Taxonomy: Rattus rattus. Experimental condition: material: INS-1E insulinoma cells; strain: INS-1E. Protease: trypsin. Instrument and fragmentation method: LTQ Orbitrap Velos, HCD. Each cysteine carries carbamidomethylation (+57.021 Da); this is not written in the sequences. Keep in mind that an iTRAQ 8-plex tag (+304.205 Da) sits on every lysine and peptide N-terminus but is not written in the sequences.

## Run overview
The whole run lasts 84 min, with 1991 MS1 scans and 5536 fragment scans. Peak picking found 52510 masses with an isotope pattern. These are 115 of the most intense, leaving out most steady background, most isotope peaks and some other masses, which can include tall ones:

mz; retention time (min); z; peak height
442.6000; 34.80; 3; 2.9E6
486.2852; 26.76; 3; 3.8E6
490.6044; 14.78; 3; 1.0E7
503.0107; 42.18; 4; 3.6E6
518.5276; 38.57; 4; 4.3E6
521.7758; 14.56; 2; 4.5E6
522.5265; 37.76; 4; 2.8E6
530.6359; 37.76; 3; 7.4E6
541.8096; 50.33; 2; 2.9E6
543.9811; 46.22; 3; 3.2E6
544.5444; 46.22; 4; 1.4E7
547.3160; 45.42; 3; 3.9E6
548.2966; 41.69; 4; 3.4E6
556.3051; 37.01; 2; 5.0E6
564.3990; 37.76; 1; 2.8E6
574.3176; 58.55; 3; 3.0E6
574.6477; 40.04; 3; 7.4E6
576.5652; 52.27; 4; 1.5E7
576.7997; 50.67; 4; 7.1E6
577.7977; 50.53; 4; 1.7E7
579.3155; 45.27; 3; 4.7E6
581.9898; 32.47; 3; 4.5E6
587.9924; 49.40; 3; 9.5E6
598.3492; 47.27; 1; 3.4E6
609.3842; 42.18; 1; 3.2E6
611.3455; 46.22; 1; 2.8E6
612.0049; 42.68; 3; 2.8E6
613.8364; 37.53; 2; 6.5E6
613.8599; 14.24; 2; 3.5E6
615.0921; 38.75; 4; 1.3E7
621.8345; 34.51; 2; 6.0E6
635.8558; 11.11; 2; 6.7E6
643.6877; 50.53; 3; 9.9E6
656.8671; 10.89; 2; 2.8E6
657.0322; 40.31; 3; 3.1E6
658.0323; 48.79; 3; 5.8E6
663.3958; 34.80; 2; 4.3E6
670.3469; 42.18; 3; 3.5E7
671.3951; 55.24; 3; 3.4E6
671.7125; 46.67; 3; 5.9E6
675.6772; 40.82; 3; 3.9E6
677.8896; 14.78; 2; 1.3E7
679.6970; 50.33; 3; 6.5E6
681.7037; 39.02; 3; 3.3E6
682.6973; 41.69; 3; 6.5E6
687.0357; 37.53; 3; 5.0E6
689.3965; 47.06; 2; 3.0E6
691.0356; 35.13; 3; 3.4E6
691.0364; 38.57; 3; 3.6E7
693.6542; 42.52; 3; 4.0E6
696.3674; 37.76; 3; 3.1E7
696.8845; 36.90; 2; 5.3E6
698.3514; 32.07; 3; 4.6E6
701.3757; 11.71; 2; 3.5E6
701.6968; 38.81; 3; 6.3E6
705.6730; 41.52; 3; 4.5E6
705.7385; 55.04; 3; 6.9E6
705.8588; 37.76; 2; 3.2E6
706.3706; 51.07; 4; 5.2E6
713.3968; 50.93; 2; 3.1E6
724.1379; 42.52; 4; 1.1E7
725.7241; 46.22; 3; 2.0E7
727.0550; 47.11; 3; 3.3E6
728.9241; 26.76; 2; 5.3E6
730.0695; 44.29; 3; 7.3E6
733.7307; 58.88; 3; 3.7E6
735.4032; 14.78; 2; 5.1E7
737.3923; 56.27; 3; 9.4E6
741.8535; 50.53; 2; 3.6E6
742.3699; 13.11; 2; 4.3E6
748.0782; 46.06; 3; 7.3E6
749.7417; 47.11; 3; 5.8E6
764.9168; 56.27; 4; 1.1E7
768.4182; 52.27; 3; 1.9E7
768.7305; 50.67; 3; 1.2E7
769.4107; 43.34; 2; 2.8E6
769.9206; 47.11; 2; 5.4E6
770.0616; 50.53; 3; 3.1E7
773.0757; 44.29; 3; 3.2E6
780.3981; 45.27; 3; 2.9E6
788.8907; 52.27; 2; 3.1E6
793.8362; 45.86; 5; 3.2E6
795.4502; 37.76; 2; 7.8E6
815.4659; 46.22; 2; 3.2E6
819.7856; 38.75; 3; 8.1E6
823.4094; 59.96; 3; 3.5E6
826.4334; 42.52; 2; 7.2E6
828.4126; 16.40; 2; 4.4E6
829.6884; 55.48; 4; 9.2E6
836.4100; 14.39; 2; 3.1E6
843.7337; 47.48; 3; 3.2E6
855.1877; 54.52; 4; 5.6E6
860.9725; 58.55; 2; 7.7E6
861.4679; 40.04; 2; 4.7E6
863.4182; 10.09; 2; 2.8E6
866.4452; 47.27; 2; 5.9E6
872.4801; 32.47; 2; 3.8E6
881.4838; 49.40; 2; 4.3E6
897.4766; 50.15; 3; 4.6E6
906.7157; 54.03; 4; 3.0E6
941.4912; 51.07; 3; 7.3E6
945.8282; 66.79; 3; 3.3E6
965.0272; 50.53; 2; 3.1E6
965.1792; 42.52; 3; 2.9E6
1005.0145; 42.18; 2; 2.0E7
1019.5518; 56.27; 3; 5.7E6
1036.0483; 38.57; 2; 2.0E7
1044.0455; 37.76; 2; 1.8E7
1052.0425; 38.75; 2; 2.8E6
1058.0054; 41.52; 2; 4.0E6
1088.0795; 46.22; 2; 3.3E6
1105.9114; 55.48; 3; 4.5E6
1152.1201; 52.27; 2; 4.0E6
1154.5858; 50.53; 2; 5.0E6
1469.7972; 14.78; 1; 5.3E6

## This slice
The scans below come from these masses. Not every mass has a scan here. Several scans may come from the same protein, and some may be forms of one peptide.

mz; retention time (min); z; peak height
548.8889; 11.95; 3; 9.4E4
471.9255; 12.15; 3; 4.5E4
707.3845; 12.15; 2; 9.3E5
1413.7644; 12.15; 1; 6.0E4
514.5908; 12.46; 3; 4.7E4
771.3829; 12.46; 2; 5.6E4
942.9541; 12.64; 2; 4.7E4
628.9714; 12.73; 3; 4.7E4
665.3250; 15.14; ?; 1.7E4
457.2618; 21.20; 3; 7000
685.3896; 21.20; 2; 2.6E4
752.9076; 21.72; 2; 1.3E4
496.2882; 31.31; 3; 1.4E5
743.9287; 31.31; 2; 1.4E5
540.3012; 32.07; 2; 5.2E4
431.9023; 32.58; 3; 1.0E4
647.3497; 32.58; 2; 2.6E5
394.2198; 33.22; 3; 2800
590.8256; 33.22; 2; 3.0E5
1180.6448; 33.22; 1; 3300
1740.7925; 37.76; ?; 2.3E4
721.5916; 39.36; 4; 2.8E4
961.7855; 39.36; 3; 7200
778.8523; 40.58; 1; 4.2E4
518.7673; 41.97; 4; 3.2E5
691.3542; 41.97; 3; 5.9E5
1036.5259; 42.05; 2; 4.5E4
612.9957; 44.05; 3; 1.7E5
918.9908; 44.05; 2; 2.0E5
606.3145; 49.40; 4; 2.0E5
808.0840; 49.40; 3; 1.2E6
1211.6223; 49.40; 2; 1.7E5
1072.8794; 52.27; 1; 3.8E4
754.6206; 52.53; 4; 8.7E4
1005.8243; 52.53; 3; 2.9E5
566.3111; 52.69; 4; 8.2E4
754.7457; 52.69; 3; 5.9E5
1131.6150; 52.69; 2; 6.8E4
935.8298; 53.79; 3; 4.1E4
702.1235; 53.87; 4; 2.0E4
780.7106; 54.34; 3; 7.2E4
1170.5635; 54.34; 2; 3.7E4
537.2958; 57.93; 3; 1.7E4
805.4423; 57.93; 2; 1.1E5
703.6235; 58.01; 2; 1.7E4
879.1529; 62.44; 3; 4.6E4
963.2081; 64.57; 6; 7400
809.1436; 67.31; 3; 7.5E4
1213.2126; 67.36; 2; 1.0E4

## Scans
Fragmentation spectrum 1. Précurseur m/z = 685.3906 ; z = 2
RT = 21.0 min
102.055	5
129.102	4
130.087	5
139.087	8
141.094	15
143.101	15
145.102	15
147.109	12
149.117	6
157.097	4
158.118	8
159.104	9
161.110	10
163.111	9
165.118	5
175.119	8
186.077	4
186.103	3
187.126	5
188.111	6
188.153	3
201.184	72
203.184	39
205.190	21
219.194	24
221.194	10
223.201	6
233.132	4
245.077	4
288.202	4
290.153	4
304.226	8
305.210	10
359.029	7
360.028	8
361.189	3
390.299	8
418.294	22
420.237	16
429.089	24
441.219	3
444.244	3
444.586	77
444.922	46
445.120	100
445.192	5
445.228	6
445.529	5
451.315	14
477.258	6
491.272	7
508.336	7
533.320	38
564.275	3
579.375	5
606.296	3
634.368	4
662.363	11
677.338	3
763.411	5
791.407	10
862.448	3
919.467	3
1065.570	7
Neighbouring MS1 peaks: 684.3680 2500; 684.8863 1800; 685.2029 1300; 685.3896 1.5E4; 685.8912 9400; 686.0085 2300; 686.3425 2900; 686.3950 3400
Candidates, best first:
  LDEEAGK [very high, 99%]
Source protein: Similar to RIKEN cDNA 1810054G18 (Predicted), isoform CRA_a (Lin37, A6J9Y6, Rattus norvegicus)
Fragment ions: 451.315 [y1+], 508.336 [y2+], 579.375 [y3+], 418.294 [b1+], 533.320 [b2+], 662.363 [b3+], 791.407 [b4+], 862.448 [b5+], 919.467 [b6+], 390.299 [a1+], 634.368 [a3+], 763.411 [a4+], 102.055 [imm E], 305.210 [whole tag]

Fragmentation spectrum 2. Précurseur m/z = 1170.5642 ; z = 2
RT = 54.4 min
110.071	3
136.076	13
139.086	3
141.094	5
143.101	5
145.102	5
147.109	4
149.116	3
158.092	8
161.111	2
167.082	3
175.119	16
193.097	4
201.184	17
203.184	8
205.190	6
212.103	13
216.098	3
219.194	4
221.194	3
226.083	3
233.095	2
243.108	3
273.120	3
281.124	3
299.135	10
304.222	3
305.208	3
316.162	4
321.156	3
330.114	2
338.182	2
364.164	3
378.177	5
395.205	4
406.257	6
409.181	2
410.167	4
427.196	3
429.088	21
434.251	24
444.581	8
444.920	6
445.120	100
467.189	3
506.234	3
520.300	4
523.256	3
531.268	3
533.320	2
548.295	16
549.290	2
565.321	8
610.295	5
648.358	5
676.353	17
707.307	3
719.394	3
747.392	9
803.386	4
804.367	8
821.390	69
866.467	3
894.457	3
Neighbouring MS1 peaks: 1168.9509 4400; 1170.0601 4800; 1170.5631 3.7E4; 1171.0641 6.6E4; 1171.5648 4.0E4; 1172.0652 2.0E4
Candidates, best first:
  ENQAFSFLYDPNSQGYR [very high, 99%]
Source protein: SURP and G-patch domain-containing protein 1 (Sugp1, Q68FU8, Rattus norvegicus)
Fragment ions: 175.119 [y1+], 338.182 [y2+], 395.205 [y3+], 523.256 [y4+], 610.295 [y5+], 821.390 [y7+], 434.251 [b1+], 548.295 [b2+], 676.353 [b3+], 747.392 [b4+], 894.457 [b5+], 158.092 [y1-NH3+], 321.156 [y2-NH3+], 378.177 [y3-NH3+], 506.234 [y4-NH3+], 707.307 [y6-NH3+], 803.386 [y7-H2O+], 804.367 [y7-NH3+], 531.268 [b2-NH3+], 406.257 [a1+], 520.300 [a2+], 648.358 [a3+], 719.394 [a4+], 866.467 [a5+], 212.103 [int(PN)], 216.098 [int(SQ)], 243.108 [int(NQ)], 273.120 [int(SQG)], 281.124 [int(PNS-H2O)], 299.135 [int(PNS)], 427.196 [int(PNSQ)], 136.076 [imm Y], 305.208 [whole tag], 549.290 [b2+ isotope]

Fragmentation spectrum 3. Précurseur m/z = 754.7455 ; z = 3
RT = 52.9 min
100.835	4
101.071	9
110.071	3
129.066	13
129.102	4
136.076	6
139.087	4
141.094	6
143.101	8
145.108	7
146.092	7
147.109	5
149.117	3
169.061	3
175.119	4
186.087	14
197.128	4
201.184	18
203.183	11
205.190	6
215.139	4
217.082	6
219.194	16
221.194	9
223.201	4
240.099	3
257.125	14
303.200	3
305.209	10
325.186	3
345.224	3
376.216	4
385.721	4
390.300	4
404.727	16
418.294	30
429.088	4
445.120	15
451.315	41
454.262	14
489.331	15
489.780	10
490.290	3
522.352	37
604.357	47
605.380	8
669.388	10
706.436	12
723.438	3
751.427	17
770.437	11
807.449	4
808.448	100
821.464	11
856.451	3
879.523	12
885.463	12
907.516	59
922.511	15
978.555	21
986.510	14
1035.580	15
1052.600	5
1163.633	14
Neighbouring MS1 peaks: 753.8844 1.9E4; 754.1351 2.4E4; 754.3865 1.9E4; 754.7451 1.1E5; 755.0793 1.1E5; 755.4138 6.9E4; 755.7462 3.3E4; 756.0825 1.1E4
Candidates, best first:
  LADFGVAGQLTDTM(+15.99)AK [very high, 99%]
Source protein: Serine/threonine-protein kinase 3 (Stk3, O54748, Rattus norvegicus)
Fragment ions: 451.315 [y1+], 522.352 [y2+], 669.388 [y3+], 770.437 [y4+], 385.721 [y4++], 885.463 [y5+], 986.510 [y6+], 418.294 [b1+], 489.331 [b2+], 604.357 [b3+], 751.427 [b4+], 808.448 [b5+], 907.516 [b6+], 978.555 [b7+], 1035.580 [b8+], 1163.633 [b9+], 706.436 [y4-CH4SO+], 821.464 [y5-CH4SO+], 922.511 [y6-CH4SO+], 390.300 [a1+], 723.438 [a4+], 879.523 [a6+], 129.066 [int(AG)], 186.087 [int(GQ)], 197.128 [int(LT-H2O)], 215.139 [int(LT)], 217.082 [int(TD)], 257.125 [int(AGQ)], 101.071 [imm Q], 305.209 [whole tag]

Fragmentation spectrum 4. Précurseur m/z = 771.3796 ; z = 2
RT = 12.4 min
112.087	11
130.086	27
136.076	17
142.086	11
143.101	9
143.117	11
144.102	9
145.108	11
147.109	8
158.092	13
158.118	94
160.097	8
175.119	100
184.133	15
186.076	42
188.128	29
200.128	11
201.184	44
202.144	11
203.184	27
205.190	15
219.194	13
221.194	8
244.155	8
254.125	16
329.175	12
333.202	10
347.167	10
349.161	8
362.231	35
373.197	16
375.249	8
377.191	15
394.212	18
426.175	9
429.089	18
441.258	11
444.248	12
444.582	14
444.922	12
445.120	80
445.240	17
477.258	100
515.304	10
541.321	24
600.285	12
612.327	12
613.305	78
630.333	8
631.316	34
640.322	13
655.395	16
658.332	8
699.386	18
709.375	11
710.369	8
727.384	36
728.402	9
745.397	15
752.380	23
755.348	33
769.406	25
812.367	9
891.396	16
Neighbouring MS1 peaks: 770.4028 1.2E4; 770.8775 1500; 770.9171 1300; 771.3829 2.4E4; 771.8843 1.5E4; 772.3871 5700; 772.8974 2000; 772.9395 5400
Candidates, best first:
  GDYDGIGGRGDR [very high, 99%]
Source protein: RNA helicase (Ddx3x, D4ADE8, Rattus norvegicus)
Fragment ions: 175.119 [y1+], 347.167 [y3+], 394.212 [y8++], 362.231 [b1+], 477.258 [b2+], 640.322 [b3+], 755.348 [b4+], 812.367 [b5+], 158.092 [y1-NH3+], 600.285 [y6-NH3+], 769.406 [y8-H2O+], 612.327 [a3+], 112.087 [imm R-NH3], 136.076 [imm Y]

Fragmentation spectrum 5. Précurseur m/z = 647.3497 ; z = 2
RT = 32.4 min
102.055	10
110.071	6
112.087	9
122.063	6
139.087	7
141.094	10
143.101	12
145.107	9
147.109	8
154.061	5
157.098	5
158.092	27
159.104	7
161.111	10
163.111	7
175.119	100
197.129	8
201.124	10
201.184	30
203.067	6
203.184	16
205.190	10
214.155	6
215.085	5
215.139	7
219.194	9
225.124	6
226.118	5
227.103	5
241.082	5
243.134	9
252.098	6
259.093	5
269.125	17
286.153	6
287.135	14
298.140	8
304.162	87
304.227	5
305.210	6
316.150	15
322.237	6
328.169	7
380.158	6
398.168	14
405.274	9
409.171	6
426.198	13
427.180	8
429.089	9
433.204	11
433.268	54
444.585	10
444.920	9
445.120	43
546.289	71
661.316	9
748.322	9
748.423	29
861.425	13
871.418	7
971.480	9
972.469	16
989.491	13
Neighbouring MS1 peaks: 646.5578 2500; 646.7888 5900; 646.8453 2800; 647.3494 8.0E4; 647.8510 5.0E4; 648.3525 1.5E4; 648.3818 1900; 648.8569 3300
Candidates, best first:
  QLSDIEER [very high, 99%]
Source protein: Neurofilament medium polypeptide (Nefm, P12839, Rattus norvegicus)
Fragment ions: 175.119 [y1+], 304.162 [y2+], 433.204 [y3+], 546.289 [y4+], 661.316 [y5+], 861.425 [y7+], 433.268 [b1+], 158.092 [y1-NH3+], 286.153 [y2-H2O+], 287.135 [y2-NH3+], 405.274 [a1+], 201.124 [int(LS)], 203.067 [int(SD)], 215.139 [int(IE-CO)], 225.124 [int(IE-H2O)], 241.082 [int(EE-H2O)], 243.134 [int(IE)], 259.093 [int(EE)], 298.140 [int(LSD-H2O)], 316.150 [int(LSD)], 102.055 [imm E], 112.087 [imm R-NH3], 305.210 [whole tag]

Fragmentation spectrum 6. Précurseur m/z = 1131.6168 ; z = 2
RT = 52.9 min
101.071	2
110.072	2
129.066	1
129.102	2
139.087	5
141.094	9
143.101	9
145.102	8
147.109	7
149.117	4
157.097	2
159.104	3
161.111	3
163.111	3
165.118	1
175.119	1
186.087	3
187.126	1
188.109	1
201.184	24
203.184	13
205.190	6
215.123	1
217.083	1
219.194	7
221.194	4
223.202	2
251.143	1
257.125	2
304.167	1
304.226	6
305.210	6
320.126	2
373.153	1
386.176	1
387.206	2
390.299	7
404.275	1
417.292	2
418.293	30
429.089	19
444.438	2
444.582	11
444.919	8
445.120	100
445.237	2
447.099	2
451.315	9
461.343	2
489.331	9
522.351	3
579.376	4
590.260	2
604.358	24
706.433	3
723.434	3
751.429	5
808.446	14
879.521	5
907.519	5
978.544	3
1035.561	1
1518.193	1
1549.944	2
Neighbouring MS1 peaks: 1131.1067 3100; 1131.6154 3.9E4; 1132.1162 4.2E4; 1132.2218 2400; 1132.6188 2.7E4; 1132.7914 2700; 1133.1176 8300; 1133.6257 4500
The same neutral mass as scan 3, in a different charge state and at about the same time. Recurring here: that scan's b3+, b4+, b5+, b6+, b7+, b8+, y1+ and y2+.
Candidates, best first:
  LADFGVAGQLTDTM(+15.99)AK [very high, 99%]
Source protein: Serine/threonine-protein kinase 3 (Stk3, O54748, Rattus norvegicus)
Fragment ions: 451.315 [y1+], 522.351 [y2+], 418.293 [b1+], 489.331 [b2+], 604.358 [b3+], 751.429 [b4+], 808.446 [b5+], 907.519 [b6+], 978.544 [b7+], 1035.561 [b8+], 706.433 [y4-CH4SO+], 390.299 [a1+], 461.343 [a2+], 723.434 [a4+], 879.521 [a6+], 257.125 [int(AGQ)], 304.167 [int(FGV)], 320.126 [int(DFG)], 101.071 [imm Q], 305.210 [whole tag]

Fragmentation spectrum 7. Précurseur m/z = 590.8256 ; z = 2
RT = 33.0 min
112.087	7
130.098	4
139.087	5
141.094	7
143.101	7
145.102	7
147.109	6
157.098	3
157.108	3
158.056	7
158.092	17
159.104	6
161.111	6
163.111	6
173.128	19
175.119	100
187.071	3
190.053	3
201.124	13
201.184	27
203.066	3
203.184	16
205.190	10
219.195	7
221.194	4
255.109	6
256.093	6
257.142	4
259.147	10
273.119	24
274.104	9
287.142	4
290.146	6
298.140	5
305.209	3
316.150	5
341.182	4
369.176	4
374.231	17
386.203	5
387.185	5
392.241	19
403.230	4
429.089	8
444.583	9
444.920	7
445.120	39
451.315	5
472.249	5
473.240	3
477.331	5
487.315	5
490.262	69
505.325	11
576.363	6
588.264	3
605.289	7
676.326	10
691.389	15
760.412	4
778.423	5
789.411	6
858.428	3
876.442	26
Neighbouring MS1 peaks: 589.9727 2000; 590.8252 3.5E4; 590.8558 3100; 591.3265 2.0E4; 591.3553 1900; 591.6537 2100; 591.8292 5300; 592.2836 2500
Candidates, best first:
  SLADSLDR [very high, 99%]
Source protein: DIS3 homolog, exosome endoribonuclease and 3'-5' exoribonuclease (Dis3, F7EPZ4, Rattus norvegicus)
Fragment ions: 175.119 [y1+], 290.146 [y2+], 403.230 [y3+], 490.262 [y4+], 605.289 [y5+], 676.326 [y6+], 789.411 [y7+], 392.241 [b1+], 505.325 [b2+], 576.363 [b3+], 691.389 [b4+], 778.423 [b5+], 157.108 [y1-H2O+], 158.092 [y1-NH3+], 273.119 [y2-NH3+], 386.203 [y3-NH3+], 472.249 [y4-H2O+], 473.240 [y4-NH3+], 588.264 [y5-NH3+], 487.315 [b2-H2O+], 760.412 [b5-H2O+], 477.331 [a2+], 173.128 [int(SL-CO)], 187.071 [int(AD)], 201.124 [int(SL)], 203.066 [int(DS)], 256.093 [int(ADS-H2O)], 274.104 [int(ADS)], 298.140 [int(DSL-H2O)], 316.150 [int(DSL)], 387.185 [int(LADS)], 112.087 [imm R-NH3], 305.209 [whole tag]

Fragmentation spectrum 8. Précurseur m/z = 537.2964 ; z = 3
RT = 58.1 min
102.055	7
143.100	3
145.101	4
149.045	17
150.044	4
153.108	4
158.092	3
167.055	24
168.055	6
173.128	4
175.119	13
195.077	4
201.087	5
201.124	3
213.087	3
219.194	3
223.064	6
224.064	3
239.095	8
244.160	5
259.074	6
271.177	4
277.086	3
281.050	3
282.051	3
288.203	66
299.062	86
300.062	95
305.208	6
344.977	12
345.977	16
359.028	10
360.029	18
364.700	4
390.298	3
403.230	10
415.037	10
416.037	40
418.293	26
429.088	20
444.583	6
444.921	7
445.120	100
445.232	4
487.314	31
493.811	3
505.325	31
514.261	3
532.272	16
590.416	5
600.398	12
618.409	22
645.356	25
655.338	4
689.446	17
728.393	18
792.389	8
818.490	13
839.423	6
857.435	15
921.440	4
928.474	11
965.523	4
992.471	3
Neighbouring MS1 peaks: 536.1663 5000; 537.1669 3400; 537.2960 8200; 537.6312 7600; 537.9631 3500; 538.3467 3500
Candidates, best first:
  ISLAEM(+15.99)LEDLR [very high, 99%]
Source protein: 60S ribosomal export protein NMD3 (Nmd3, F6PUQ7, Rattus norvegicus)
Fragment ions: 175.119 [y1+], 288.203 [y2+], 403.230 [y3+], 532.272 [y4+], 645.356 [y5+], 792.389 [y6+], 921.440 [y7+], 992.471 [y8+], 418.293 [b1+], 505.325 [b2+], 618.409 [b3+], 689.446 [b4+], 818.490 [b5+], 965.523 [b6+], 158.092 [y1-NH3+], 271.177 [y2-NH3+], 514.261 [y4-H2O+], 728.393 [y6-CH4SO+], 857.435 [y7-CH4SO+], 928.474 [y8-CH4SO+], 487.314 [b2-H2O+], 600.398 [b3-H2O+], 390.298 [a1+], 590.416 [a3+], 102.055 [imm E], 305.208 [whole tag]

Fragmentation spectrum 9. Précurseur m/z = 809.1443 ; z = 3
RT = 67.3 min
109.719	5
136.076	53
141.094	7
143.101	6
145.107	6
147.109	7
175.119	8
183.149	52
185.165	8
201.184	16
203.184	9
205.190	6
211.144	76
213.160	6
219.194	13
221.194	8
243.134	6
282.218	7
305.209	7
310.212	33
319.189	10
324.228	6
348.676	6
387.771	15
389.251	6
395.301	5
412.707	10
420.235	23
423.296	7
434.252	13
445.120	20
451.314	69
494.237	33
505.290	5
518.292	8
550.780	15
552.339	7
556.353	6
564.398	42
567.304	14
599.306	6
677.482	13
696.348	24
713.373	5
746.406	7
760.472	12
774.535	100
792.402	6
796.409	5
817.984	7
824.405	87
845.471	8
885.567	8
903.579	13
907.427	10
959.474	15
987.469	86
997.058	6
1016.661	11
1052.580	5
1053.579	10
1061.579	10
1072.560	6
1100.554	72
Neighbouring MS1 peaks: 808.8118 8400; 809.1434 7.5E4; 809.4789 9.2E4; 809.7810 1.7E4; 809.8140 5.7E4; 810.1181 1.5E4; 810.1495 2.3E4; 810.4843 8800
Candidates, best first:
  DFEQYLPLVIEPLIK [very high, 99%]
Source protein: Ran-binding protein 6 (Ranbp6, D4A634, Rattus norvegicus)
Fragment ions: 451.314 [y1+], 564.398 [y2+], 677.482 [y3+], 774.535 [y4+], 387.771 [y4++], 903.579 [y5+], 1016.661 [y6+], 420.235 [b1+], 567.304 [b2+], 696.348 [b3+], 824.405 [b4+], 987.469 [b5+], 1100.554 [b6+], 885.567 [y5-H2O+], 796.409 [a4+], 959.474 [a5+], 1072.560 [a6+], 183.149 [int(LP-CO)], 185.165 [int(LV-CO)], 211.144 [int(LP)], 213.160 [int(LV)], 243.134 [int(IE)], 310.212 [int(PLV)], 324.228 [int(LPL)], 423.296 [int(LPLV)], 552.339 [int(PLVIE)], 136.076 [imm Y], 305.209 [whole tag]

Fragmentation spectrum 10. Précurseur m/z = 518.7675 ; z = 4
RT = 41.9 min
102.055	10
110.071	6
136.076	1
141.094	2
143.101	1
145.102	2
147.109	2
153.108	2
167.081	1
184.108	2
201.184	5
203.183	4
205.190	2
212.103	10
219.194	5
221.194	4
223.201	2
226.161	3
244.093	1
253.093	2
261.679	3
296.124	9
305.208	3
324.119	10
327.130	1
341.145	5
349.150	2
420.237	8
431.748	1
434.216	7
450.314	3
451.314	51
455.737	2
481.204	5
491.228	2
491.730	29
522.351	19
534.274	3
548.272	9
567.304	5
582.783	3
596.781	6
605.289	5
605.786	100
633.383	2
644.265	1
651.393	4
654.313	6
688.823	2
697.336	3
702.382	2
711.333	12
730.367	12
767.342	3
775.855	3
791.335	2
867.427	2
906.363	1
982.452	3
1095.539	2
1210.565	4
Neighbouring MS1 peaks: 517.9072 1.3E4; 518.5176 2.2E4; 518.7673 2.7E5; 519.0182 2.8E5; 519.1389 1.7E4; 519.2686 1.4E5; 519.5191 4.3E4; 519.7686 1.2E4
Candidates, best first:
  DFYHDLDPNEAK [very high, 99%]
Source protein: Heat shock protein family A (Hsp70) member 12A (Hspa12a, A0ABK0L380, Rattus norvegicus)
Fragment ions: 451.314 [y1+], 226.161 [y1++], 522.351 [y2+], 261.679 [y2++], 651.393 [y3+], 431.748 [y5++], 420.237 [b1+], 567.304 [b2+], 730.367 [b3+], 867.427 [b4+], 434.216 [b4++], 982.452 [b5+], 491.730 [b5++], 1095.539 [b6+], 548.272 [b6++], 1210.565 [b7+], 605.786 [b7++], 654.313 [b8++], 711.333 [b9++], 775.855 [b10++], 633.383 [y3-H2O+], 596.781 [b7-H2O++], 767.342 [b10-NH3++], 702.382 [a3+], 184.108 [int(PN-CO)], 212.103 [int(PN)], 244.093 [int(NE)], 253.093 [int(HD)], 327.130 [int(DPN)], 341.145 [int(PNE)], 481.204 [int(HDLD)], 102.055 [imm E], 110.071 [imm H], 136.076 [imm Y], 305.208 [whole tag]

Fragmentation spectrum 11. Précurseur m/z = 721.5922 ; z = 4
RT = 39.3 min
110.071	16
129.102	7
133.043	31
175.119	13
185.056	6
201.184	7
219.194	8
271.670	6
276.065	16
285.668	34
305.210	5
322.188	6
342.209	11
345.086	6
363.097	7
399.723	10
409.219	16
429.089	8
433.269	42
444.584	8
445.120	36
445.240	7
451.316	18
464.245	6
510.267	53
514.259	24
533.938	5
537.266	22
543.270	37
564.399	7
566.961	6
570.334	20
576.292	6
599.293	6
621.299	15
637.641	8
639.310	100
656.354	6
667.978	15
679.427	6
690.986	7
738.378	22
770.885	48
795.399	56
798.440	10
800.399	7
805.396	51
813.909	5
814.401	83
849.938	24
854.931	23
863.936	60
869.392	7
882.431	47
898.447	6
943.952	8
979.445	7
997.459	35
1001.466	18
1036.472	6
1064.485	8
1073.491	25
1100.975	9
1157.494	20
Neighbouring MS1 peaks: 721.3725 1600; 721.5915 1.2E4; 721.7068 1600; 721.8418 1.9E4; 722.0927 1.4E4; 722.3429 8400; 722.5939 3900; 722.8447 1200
Candidates, best first:
  QHIDELRDNDSVCDSGVETSFR [very high, 99%]
Source protein: Nuclear factor NF-kappa-B p105 subunit (Nfkb1, Q63369, Rattus norvegicus)
Fragment ions: 175.119 [y1+], 322.188 [y2+], 409.219 [y3+], 510.267 [y4+], 639.310 [y5+], 738.378 [y6+], 795.399 [y7+], 882.431 [y8+], 997.459 [y9+], 1157.494 [y10+], 1100.975 [y19++], 433.269 [b1+], 570.334 [b2+], 285.668 [b2++], 342.209 [b3++], 798.440 [b4+], 399.723 [b4++], 464.245 [b5++], 656.354 [b8++], 770.885 [b10++], 514.259 [b10+++], 814.401 [b11++], 543.270 [b11+++], 863.936 [b12++], 576.292 [b12+++], 943.952 [b13++], 1001.466 [b14++], 667.978 [b14+++], 1073.491 [b16++], 621.299 [y5-H2O+], 979.445 [y9-H2O+], 805.396 [b11-H2O++], 854.931 [b12-H2O++], 1036.472 [b15-NH3++], 1064.485 [b16-H2O++], 276.065 [int(CD)], 345.086 [int(CDS-H2O)], 363.097 [int(CDS)], 110.071 [imm H], 133.043 [imm C(cam)], 305.210 [whole tag]

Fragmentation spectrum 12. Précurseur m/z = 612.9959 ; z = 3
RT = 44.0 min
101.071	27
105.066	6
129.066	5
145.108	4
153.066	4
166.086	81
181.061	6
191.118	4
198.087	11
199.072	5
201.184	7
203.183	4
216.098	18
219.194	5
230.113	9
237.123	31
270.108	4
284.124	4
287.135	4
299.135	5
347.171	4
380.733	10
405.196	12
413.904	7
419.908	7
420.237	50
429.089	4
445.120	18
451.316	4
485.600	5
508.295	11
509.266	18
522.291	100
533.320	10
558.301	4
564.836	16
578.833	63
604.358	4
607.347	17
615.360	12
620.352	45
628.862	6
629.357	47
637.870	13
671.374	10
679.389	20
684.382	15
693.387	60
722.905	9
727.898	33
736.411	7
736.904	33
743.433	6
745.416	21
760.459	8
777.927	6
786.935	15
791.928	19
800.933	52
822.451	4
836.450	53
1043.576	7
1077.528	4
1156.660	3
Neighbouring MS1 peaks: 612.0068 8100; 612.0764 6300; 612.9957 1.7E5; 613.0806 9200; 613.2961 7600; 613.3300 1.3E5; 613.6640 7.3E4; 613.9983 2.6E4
Candidates, best first:
  DLARPGEITQSQAF [very high, 99%]
Source protein: Similar to Vacuolar protein sorting 26 homolog (VPS26 protein homolog), isoform CRA_a (Vps26b, M0R4K2, Rattus norvegicus)
Fragment ions: 166.086 [y1+], 237.123 [y2+], 1077.528 [y10+], 420.237 [b1+], 533.320 [b2+], 604.358 [b3+], 760.459 [b4+], 380.733 [b4++], 1043.576 [b7+], 522.291 [b7++], 1156.660 [b8+], 578.833 [b8++], 629.357 [b9++], 693.387 [b10++], 736.904 [b11++], 800.933 [b12++], 836.450 [b13++], 347.171 [y3-H2O+], 743.433 [b4-NH3+], 620.352 [b9-H2O++], 684.382 [b10-H2O++], 727.898 [b11-H2O++], 791.928 [b12-H2O++], 198.087 [int(QS-H2O)], 216.098 [int(QS)], 230.113 [int(TQ)], 284.124 [int(PGE)], 287.135 [int(SQA)], 101.071 [imm Q]

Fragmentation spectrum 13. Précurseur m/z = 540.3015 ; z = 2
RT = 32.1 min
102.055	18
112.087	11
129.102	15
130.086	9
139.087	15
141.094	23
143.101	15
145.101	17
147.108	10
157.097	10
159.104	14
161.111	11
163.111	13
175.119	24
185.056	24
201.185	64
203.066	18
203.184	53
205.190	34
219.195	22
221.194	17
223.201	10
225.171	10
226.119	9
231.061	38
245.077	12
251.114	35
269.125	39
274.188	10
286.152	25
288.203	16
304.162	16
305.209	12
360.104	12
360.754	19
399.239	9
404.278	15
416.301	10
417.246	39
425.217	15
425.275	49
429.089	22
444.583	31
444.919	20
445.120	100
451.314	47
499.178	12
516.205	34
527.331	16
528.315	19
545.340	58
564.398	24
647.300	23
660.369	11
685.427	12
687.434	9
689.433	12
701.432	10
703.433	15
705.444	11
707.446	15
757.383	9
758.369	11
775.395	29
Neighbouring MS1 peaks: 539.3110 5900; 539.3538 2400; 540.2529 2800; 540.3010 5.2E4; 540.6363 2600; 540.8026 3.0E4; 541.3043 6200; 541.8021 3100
Candidates, best first: no peptide assigned

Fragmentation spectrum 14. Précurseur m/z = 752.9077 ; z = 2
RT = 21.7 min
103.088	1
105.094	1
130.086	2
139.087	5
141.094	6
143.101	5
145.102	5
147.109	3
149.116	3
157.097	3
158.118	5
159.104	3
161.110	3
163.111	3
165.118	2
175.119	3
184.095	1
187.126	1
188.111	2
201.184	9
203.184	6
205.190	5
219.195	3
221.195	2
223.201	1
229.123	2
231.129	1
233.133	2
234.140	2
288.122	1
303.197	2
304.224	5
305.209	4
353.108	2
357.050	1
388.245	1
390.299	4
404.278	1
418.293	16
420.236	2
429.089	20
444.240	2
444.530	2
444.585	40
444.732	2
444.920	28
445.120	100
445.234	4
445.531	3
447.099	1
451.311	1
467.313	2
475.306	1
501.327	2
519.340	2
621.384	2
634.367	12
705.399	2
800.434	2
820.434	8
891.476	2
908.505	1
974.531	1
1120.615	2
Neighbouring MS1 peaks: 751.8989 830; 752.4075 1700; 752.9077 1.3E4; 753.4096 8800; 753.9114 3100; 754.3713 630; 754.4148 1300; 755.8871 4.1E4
Candidates, best first: no confident match

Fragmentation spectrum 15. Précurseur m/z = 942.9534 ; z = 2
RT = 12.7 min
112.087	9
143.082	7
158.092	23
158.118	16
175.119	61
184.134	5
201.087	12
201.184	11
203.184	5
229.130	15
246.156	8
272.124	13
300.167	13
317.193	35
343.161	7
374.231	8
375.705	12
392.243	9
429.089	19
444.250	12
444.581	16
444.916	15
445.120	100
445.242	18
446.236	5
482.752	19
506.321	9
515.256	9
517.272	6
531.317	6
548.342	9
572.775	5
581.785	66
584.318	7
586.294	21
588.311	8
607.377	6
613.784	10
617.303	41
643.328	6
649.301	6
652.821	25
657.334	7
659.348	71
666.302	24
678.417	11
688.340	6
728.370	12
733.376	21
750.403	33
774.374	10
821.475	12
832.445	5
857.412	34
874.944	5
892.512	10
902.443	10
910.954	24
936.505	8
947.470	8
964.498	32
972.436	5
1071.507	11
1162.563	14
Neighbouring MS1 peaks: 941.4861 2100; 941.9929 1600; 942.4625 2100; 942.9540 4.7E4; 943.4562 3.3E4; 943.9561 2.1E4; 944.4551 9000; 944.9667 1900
Candidates, best first:
  SRSDVDM(+15.99)DAAAEAAR [very high, 99%]
Source protein: Rho guanine nucleotide exchange factor 11 (Arhgef11, F1LQS9, Rattus norvegicus)
Fragment ions: 175.119 [y1+], 246.156 [y2+], 317.193 [y3+], 446.236 [y4+], 517.272 [y5+], 588.311 [y6+], 659.348 [y7+], 774.374 [y8+], 392.243 [b1+], 548.342 [b2+], 750.403 [b4+], 964.498 [b6+], 613.784 [b8++], 649.301 [b9++], 158.092 [y1-NH3+], 229.130 [y2-NH3+], 300.167 [y3-NH3+], 857.412 [y9-CH4SO+], 972.436 [y10-CH4SO+], 1071.507 [y11-CH4SO+], 531.317 [b2-NH3+], 733.376 [b4-NH3+], 832.445 [b5-NH3+], 947.470 [b6-NH3+], 1162.563 [b8-CH4SO+], 607.377 [a3+], 936.505 [a6+], 910.954 [p-CH4SO++], 272.124 [int(AAE)], 343.161 [int(AAAE)], 112.087 [imm R-NH3]

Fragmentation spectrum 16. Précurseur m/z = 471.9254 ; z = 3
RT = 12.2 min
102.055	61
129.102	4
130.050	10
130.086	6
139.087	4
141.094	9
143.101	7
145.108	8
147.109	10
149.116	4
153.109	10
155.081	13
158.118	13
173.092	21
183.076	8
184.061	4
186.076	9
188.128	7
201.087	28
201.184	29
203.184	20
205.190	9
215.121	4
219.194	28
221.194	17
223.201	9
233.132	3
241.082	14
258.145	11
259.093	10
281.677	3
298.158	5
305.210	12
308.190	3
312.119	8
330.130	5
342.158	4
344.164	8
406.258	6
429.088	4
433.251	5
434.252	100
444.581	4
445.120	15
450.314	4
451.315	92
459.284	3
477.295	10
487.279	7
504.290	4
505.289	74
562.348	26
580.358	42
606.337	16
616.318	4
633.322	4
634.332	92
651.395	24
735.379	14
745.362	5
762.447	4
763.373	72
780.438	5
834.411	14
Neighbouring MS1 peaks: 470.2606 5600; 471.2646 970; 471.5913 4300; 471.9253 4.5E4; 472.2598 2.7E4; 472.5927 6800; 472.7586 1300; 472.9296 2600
Candidates, best first:
  EAEEAEK [very high, 99%]
Source protein: RWD domain-containing protein 1 (Rwdd1, Q99ND9, Rattus norvegicus)
Fragment ions: 451.315 [y1+], 580.358 [y2+], 651.395 [y3+], 780.438 [y4+], 434.252 [b1+], 505.289 [b2+], 634.332 [b3+], 763.373 [b4+], 834.411 [b5+], 562.348 [y2-H2O+], 281.677 [y2-H2O++], 487.279 [b2-H2O+], 616.318 [b3-H2O+], 745.362 [b4-H2O+], 406.258 [a1+], 477.295 [a2+], 606.337 [a3+], 735.379 [a4+], 173.092 [int(AE-CO)], 183.076 [int(AE-H2O)], 201.087 [int(AE)], 241.082 [int(EE-H2O)], 259.093 [int(EE)], 312.119 [int(AEE-H2O)], 330.130 [int(AEE)], 102.055 [imm E], 305.210 [whole tag]

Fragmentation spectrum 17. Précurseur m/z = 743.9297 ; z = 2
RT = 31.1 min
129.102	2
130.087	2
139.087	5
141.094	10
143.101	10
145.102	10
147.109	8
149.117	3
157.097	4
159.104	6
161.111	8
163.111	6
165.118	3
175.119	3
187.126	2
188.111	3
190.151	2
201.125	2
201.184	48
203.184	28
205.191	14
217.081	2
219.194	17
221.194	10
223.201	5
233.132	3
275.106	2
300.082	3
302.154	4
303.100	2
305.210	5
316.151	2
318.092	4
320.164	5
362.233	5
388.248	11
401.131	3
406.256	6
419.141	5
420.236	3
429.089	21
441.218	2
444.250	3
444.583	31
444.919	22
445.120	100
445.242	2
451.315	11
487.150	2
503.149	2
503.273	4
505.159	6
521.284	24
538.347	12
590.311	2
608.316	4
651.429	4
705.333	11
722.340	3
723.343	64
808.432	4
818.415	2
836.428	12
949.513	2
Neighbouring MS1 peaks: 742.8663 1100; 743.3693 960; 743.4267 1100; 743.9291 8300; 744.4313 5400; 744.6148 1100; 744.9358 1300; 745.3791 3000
Candidates, best first:
  TDSDIISK [very high, 99%]
Source protein: Small nuclear ribonucleoprotein polypeptide B2 (Snrpb2, A0ABK0KZ46, Rattus norvegicus)
Fragment ions: 451.315 [y1+], 538.347 [y2+], 651.429 [y3+], 406.256 [b1+], 521.284 [b2+], 608.316 [b3+], 723.343 [b4+], 836.428 [b5+], 949.513 [b6+], 503.273 [b2-H2O+], 590.311 [b3-H2O+], 705.333 [b4-H2O+], 818.415 [b5-H2O+], 808.432 [a5+], 300.082 [int(DSD-H2O)], 316.151 [int(SDI)], 318.092 [int(DSD)], 305.210 [whole tag]

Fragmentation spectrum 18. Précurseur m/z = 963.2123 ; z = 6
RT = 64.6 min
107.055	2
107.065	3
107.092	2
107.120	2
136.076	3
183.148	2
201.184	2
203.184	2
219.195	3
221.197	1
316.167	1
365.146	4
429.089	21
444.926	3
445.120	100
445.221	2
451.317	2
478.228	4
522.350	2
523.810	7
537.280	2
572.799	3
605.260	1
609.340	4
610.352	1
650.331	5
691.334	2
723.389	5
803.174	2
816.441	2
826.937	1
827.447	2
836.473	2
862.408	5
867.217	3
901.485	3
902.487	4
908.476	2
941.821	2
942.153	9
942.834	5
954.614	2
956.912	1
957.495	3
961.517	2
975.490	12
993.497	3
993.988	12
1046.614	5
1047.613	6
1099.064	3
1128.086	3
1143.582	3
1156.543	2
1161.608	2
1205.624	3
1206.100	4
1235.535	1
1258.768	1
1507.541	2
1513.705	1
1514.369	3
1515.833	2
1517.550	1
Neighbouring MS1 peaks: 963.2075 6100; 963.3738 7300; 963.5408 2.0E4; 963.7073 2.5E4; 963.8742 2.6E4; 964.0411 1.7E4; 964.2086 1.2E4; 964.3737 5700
Candidates, best first: no reliable match

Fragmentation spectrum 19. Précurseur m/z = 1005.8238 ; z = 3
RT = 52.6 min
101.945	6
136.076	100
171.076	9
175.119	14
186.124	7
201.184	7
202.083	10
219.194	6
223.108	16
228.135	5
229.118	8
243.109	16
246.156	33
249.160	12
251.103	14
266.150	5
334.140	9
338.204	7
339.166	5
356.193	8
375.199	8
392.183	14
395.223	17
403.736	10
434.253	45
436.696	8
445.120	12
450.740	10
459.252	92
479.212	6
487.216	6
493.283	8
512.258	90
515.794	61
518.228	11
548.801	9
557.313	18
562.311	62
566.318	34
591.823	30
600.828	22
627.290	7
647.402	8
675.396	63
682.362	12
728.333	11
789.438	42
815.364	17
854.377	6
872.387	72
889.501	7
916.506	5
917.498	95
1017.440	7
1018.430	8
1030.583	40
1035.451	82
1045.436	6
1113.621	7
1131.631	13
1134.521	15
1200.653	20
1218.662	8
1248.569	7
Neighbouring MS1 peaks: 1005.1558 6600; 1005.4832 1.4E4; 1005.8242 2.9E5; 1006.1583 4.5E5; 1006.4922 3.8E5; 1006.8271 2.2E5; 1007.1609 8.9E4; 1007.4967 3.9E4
Candidates, best first:
  EQINQLTSYIDASNVYGSTDHEAR [very high, 99%]
Source protein: Peroxidasin (Pxdn, A0A0G2JWB6, Rattus norvegicus)
Fragment ions: 175.119 [y1+], 246.156 [y2+], 375.199 [y3+], 512.258 [y4+], 627.290 [y5+], 728.333 [y6+], 815.364 [y7+], 872.387 [y8+], 436.696 [y8++], 1035.451 [y9+], 518.228 [y9++], 1134.521 [y10+], 1248.569 [y11+], 434.253 [b1+], 562.311 [b2+], 675.396 [b3+], 789.438 [b4+], 917.498 [b5+], 1030.583 [b6+], 1131.631 [b7+], 1218.662 [b8+], 854.377 [y8-H2O+], 1017.440 [y9-H2O+], 1018.430 [y9-NH3+], 1113.621 [b7-H2O+], 1200.653 [b8-H2O+], 647.402 [a3+], 889.501 [a5+], 202.083 [int(SN)], 223.108 [int(SY-CO)], 228.135 [int(IN)], 229.118 [int(ID)], 243.109 [int(NQ)], 251.103 [int(SY)], 356.193 [int(QIN)], 392.183 [int(YID)], 479.212 [int(SYID)], 136.076 [imm Y]

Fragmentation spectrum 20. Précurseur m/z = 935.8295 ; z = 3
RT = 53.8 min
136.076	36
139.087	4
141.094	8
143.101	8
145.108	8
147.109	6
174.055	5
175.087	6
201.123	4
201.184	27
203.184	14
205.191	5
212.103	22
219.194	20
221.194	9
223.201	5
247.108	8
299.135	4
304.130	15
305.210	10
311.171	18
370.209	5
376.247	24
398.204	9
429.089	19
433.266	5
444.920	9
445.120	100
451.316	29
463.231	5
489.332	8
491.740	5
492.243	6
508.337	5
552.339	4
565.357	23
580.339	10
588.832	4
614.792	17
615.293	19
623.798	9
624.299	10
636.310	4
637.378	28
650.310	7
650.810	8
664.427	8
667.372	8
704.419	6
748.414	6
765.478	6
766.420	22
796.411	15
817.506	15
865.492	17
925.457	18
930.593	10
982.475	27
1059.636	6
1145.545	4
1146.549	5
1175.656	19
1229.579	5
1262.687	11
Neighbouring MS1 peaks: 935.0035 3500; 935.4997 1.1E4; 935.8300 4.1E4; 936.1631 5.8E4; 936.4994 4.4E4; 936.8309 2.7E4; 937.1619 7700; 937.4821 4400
Candidates, best first:
  AGFSEEGYTALISPNVVEGEK [very high, 99%]
Source protein: Cadherin-4 (Cdh4, A0A0G2K728, Rattus norvegicus)
Fragment ions: 451.316 [y1+], 637.378 [y3+], 766.420 [y4+], 865.492 [y5+], 1175.656 [y8+], 1262.687 [y9+], 376.247 [b1+], 433.266 [b2+], 580.339 [b3+], 667.372 [b4+], 796.411 [b5+], 925.457 [b6+], 982.475 [b7+], 1145.545 [b8+], 748.414 [y4-H2O+], 552.339 [a3+], 299.135 [int(SPN)], 311.171 [int(PNV)], 398.204 [int(SPNV)], 136.076 [imm Y], 305.210 [whole tag], 1146.549 [b8+ isotope]

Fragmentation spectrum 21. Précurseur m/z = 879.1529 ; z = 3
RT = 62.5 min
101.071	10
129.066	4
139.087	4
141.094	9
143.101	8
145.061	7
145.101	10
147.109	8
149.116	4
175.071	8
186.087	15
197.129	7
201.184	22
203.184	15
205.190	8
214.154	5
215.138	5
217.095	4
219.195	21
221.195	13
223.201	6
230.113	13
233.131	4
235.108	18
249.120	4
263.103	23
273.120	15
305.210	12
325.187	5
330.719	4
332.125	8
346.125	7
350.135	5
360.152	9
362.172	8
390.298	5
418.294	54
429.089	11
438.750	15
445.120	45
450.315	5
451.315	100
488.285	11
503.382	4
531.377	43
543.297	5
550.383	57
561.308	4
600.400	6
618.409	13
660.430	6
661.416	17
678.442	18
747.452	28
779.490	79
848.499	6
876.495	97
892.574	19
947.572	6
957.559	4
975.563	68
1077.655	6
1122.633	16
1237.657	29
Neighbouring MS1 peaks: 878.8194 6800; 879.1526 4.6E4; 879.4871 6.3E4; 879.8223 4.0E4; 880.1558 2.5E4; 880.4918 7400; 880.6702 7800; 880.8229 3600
Candidates, best first:
  LLSEEVFDFSSGQITQVK [very high, 99%]
Source protein: Exportin-1 (Xpo1, Q80U96, Rattus norvegicus)
Fragment ions: 451.315 [y1+], 550.383 [y2+], 678.442 [y3+], 779.490 [y4+], 892.574 [y5+], 1077.655 [y7+], 418.294 [b1+], 531.377 [b2+], 618.409 [b3+], 747.452 [b4+], 876.495 [b5+], 975.563 [b6+], 1122.633 [b7+], 1237.657 [b8+], 660.430 [y3-H2O+], 661.416 [y3-NH3+], 600.400 [b3-H2O+], 957.559 [b6-H2O+], 390.298 [a1+], 503.382 [a2+], 848.499 [a5+], 947.572 [a6+], 145.061 [int(SG)], 175.071 [int(SS)], 186.087 [int(GQ)], 197.129 [int(IT-H2O)], 215.138 [int(IT)], 217.095 [int(FS-H2O)], 230.113 [int(TQ)], 235.108 [int(FS)], 263.103 [int(FD)], 273.120 [int(SGQ)], 332.125 [int(DFS-H2O)], 346.125 [int(SEE)], 350.135 [int(DFS)], 360.152 [int(SSGQ)], 362.172 [int(VFD)], 101.071 [imm Q], 305.210 [whole tag]

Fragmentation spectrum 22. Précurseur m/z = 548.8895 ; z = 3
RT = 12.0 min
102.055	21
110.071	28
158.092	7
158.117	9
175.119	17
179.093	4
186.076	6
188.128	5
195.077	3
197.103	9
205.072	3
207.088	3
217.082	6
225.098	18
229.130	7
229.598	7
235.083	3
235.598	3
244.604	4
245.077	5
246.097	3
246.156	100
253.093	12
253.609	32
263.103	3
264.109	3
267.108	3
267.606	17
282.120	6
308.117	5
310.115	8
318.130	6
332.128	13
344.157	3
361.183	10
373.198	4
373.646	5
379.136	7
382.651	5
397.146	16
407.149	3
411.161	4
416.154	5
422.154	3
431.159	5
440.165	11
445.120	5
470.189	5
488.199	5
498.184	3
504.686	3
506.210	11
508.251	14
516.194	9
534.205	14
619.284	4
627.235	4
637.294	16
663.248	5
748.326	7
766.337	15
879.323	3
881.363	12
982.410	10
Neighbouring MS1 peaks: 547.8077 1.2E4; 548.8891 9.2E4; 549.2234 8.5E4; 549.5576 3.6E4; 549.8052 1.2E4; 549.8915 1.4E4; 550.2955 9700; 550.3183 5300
Candidates, best first: none found

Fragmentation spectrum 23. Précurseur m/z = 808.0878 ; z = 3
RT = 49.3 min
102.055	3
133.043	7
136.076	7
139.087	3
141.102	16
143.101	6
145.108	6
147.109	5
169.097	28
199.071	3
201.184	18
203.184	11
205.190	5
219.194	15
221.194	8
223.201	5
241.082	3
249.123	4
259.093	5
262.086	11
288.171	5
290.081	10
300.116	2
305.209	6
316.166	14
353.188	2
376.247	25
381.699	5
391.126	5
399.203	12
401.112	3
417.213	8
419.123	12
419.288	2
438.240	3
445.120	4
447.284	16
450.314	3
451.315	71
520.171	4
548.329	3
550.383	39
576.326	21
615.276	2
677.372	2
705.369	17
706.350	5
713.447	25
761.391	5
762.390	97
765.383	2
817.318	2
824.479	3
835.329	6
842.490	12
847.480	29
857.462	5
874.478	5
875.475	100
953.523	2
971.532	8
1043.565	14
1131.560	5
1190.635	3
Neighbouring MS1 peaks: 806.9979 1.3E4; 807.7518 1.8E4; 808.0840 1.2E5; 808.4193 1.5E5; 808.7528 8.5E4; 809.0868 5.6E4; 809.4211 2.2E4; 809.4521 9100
Candidates, best first:
  AAEEGIPAFTCEEYVK [very high, 99%]
Source protein: DIS3 homolog, exosome endoribonuclease and 3'-5' exoribonuclease (Dis3, F7EPZ4, Rattus norvegicus)
Fragment ions: 451.315 [y1+], 550.383 [y2+], 713.447 [y3+], 842.490 [y4+], 971.532 [y5+], 1131.560 [y6+], 376.247 [b1+], 447.284 [b2+], 576.326 [b3+], 705.369 [b4+], 762.390 [b5+], 875.475 [b6+], 1043.565 [b8+], 1190.635 [b9+], 824.479 [y4-H2O+], 953.523 [y5-H2O+], 765.383 [y10-H2O++], 857.462 [b6-H2O+], 419.288 [a2+], 548.329 [a3+], 677.372 [a4+], 847.480 [a6+], 141.102 [int(PA-CO)], 169.097 [int(PA)], 241.082 [int(EE-H2O)], 249.123 [int(FT)], 259.093 [int(EE)], 262.086 [int(TC)], 290.081 [int(CE)], 316.166 [int(PAF)], 391.126 [int(TCE)], 401.112 [int(CEE-H2O)], 417.213 [int(PAFT)], 419.123 [int(CEE)], 520.171 [int(TCEE)], 102.055 [imm E], 133.043 [imm C(cam)], 136.076 [imm Y], 305.209 [whole tag]

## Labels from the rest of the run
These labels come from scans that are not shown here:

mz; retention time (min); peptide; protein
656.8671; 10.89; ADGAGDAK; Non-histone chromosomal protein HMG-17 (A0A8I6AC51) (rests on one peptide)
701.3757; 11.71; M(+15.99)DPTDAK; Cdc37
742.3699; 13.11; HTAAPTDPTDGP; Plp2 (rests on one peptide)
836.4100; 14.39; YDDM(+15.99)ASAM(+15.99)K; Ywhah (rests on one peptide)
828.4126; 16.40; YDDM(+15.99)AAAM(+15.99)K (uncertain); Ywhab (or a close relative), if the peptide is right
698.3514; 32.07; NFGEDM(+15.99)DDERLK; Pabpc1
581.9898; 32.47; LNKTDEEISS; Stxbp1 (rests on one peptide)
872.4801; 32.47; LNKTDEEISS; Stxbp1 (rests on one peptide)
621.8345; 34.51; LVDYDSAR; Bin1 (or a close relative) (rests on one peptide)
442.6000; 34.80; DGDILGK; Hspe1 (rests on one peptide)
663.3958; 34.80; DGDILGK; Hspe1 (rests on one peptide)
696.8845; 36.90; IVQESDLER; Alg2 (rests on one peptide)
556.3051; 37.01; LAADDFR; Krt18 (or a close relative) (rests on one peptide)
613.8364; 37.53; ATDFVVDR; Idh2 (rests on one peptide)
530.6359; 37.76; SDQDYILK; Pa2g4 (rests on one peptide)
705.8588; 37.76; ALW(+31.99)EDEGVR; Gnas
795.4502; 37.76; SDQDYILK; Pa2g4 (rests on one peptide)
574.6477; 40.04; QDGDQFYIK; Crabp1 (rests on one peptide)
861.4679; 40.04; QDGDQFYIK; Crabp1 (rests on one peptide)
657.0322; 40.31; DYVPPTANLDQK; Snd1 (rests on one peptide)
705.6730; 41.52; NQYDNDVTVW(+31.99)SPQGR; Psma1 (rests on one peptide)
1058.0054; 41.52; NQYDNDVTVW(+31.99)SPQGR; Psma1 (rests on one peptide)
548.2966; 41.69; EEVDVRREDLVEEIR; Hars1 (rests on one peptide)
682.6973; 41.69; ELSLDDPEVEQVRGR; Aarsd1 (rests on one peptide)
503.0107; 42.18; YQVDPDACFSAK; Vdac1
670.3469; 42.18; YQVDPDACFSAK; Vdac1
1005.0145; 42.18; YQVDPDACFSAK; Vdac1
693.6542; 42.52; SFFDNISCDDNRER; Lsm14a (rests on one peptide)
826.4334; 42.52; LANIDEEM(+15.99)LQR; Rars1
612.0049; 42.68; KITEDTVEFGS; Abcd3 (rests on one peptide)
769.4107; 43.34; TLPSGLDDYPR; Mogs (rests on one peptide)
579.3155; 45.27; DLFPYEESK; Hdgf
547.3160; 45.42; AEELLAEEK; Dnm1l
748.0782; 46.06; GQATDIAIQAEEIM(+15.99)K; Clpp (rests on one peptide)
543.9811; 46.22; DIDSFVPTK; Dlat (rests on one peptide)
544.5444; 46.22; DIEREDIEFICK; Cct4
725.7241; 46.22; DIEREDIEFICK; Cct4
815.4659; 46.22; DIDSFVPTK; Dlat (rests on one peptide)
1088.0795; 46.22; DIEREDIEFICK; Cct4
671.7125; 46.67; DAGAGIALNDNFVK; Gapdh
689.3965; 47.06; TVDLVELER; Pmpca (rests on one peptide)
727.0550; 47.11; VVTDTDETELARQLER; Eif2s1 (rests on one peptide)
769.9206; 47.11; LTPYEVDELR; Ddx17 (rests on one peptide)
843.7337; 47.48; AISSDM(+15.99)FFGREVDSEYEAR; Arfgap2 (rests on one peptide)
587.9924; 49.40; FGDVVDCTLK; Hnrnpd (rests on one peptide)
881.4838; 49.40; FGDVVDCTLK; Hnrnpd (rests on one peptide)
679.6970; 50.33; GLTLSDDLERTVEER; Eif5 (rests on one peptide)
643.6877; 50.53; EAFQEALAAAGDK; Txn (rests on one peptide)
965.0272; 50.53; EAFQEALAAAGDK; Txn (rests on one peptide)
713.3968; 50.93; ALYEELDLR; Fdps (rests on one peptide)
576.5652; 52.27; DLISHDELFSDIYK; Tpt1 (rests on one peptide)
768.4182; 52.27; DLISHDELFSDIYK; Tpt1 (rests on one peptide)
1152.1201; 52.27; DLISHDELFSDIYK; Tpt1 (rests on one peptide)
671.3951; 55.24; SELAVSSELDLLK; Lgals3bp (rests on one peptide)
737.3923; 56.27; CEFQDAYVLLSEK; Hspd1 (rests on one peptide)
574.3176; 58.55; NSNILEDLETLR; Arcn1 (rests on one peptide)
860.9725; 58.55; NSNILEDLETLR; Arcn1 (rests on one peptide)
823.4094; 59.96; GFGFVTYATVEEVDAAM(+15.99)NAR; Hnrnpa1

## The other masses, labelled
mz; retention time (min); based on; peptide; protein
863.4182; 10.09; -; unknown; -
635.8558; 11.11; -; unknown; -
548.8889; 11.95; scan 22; unknown; -
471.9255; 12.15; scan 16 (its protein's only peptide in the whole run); EAEEAEK; Rwdd1 (rests on one peptide)
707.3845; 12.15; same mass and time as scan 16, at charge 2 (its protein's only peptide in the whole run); EAEEAEK; Rwdd1 (rests on one peptide)
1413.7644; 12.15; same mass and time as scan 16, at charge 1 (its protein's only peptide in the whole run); EAEEAEK; Rwdd1 (rests on one peptide)
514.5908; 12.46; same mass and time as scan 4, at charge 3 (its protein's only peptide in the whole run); GDYDGIGGRGDR; Ddx3x (rests on one peptide)
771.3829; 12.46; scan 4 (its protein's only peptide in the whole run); GDYDGIGGRGDR; Ddx3x (rests on one peptide)
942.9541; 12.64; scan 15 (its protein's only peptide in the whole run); SRSDVDM(+15.99)DAAAEAAR; Arhgef11 (rests on one peptide)
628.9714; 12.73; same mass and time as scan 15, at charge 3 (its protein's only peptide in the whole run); SRSDVDM(+15.99)DAAAEAAR; Arhgef11 (rests on one peptide)
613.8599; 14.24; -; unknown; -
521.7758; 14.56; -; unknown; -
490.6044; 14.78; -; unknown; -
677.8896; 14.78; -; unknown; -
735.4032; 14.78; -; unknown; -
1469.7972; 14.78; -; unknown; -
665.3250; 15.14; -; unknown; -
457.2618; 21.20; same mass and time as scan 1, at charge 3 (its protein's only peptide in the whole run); LDEEAGK; Lin37 (rests on one peptide)
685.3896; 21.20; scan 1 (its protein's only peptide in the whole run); LDEEAGK; Lin37 (rests on one peptide)
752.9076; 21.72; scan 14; unknown; -
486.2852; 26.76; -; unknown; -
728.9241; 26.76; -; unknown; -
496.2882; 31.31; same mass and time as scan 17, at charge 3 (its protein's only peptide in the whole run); TDSDIISK; Snrpb2 (rests on one peptide)
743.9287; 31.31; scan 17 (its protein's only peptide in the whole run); TDSDIISK; Snrpb2 (rests on one peptide)
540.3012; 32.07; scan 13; unknown; -
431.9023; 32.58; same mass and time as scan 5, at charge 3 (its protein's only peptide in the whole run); QLSDIEER; Nefm (rests on one peptide)
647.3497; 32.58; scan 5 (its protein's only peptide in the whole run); QLSDIEER; Nefm (rests on one peptide)
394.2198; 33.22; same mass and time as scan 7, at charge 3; SLADSLDR; Dis3
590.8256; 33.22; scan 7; SLADSLDR; Dis3
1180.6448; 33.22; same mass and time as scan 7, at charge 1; SLADSLDR; Dis3
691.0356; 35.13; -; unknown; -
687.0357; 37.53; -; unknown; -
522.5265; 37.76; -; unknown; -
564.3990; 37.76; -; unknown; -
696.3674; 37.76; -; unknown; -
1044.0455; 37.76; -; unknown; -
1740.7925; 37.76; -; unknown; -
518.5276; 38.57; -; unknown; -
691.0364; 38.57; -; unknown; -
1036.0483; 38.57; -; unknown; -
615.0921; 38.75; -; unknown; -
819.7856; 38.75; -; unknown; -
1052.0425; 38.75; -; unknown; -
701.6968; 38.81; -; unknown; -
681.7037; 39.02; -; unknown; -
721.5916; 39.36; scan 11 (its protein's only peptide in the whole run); QHIDELRDNDSVCDSGVETSFR; Nfkb1 (rests on one peptide)
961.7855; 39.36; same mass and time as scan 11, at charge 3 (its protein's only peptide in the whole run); QHIDELRDNDSVCDSGVETSFR; Nfkb1 (rests on one peptide)
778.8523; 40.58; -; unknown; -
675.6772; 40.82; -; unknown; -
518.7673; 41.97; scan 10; DFYHDLDPNEAK; Hspa12a
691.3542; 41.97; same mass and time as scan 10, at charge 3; DFYHDLDPNEAK; Hspa12a
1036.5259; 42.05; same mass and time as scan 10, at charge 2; DFYHDLDPNEAK; Hspa12a
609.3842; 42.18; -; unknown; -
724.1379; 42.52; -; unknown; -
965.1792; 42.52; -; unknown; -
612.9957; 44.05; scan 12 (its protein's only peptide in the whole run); DLARPGEITQSQAF; Vps26b (rests on one peptide)
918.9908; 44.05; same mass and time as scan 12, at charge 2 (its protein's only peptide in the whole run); DLARPGEITQSQAF; Vps26b (rests on one peptide)
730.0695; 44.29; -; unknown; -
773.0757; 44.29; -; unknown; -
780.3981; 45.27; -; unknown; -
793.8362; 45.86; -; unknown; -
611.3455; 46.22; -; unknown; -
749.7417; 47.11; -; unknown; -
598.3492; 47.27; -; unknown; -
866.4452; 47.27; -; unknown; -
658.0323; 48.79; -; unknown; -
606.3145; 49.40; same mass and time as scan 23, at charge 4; AAEEGIPAFTCEEYVK; Dis3
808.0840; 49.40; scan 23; AAEEGIPAFTCEEYVK; Dis3
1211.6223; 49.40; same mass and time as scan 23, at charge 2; AAEEGIPAFTCEEYVK; Dis3
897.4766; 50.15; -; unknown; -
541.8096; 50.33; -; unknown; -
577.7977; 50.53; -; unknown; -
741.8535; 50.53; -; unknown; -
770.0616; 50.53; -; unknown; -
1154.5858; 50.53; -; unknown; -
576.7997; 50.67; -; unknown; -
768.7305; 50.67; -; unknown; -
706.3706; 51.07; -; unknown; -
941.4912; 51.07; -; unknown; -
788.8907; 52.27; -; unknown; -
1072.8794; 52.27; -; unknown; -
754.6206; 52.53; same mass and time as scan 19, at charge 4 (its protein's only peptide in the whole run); EQINQLTSYIDASNVYGSTDHEAR; Pxdn (rests on one peptide)
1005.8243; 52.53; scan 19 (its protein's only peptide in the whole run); EQINQLTSYIDASNVYGSTDHEAR; Pxdn (rests on one peptide)
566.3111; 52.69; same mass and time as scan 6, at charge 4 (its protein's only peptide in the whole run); LADFGVAGQLTDTM(+15.99)AK; Stk3 (rests on one peptide)
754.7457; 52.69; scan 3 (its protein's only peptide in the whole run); LADFGVAGQLTDTM(+15.99)AK; Stk3 (rests on one peptide)
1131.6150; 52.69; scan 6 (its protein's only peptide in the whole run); LADFGVAGQLTDTM(+15.99)AK; Stk3 (rests on one peptide)
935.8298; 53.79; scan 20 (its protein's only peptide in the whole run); AGFSEEGYTALISPNVVEGEK; Cdh4 (rests on one peptide)
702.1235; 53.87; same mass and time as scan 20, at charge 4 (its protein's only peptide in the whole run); AGFSEEGYTALISPNVVEGEK; Cdh4 (rests on one peptide)
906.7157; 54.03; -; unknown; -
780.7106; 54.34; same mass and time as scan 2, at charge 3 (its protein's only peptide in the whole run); ENQAFSFLYDPNSQGYR; Sugp1 (rests on one peptide)
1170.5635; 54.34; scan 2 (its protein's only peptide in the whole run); ENQAFSFLYDPNSQGYR; Sugp1 (rests on one peptide)
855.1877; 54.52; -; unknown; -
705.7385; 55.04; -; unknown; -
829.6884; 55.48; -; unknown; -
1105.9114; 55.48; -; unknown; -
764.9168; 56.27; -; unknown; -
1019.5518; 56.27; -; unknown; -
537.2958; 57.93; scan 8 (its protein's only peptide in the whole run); ISLAEM(+15.99)LEDLR; Nmd3 (rests on one peptide)
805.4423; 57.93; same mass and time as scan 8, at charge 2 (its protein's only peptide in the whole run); ISLAEM(+15.99)LEDLR; Nmd3 (rests on one peptide)
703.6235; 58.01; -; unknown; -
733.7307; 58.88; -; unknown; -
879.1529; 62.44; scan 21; LLSEEVFDFSSGQITQVK; Xpo1
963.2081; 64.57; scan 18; unknown; -
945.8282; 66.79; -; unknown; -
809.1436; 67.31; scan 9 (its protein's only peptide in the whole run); DFEQYLPLVIEPLIK; Ranbp6 (rests on one peptide)
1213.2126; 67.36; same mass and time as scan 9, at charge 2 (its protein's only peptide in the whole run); DFEQYLPLVIEPLIK; Ranbp6 (rests on one peptide)

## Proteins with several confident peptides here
- Scans 7 and 23: 2 peptides of DIS3 homolog, exosome endoribonuclease and 3'-5' exoribonuclease (Dis3, F7EPZ4, Rattus norvegicus). These scans cover residues 252-267 and 788-795 of its 1026 residues.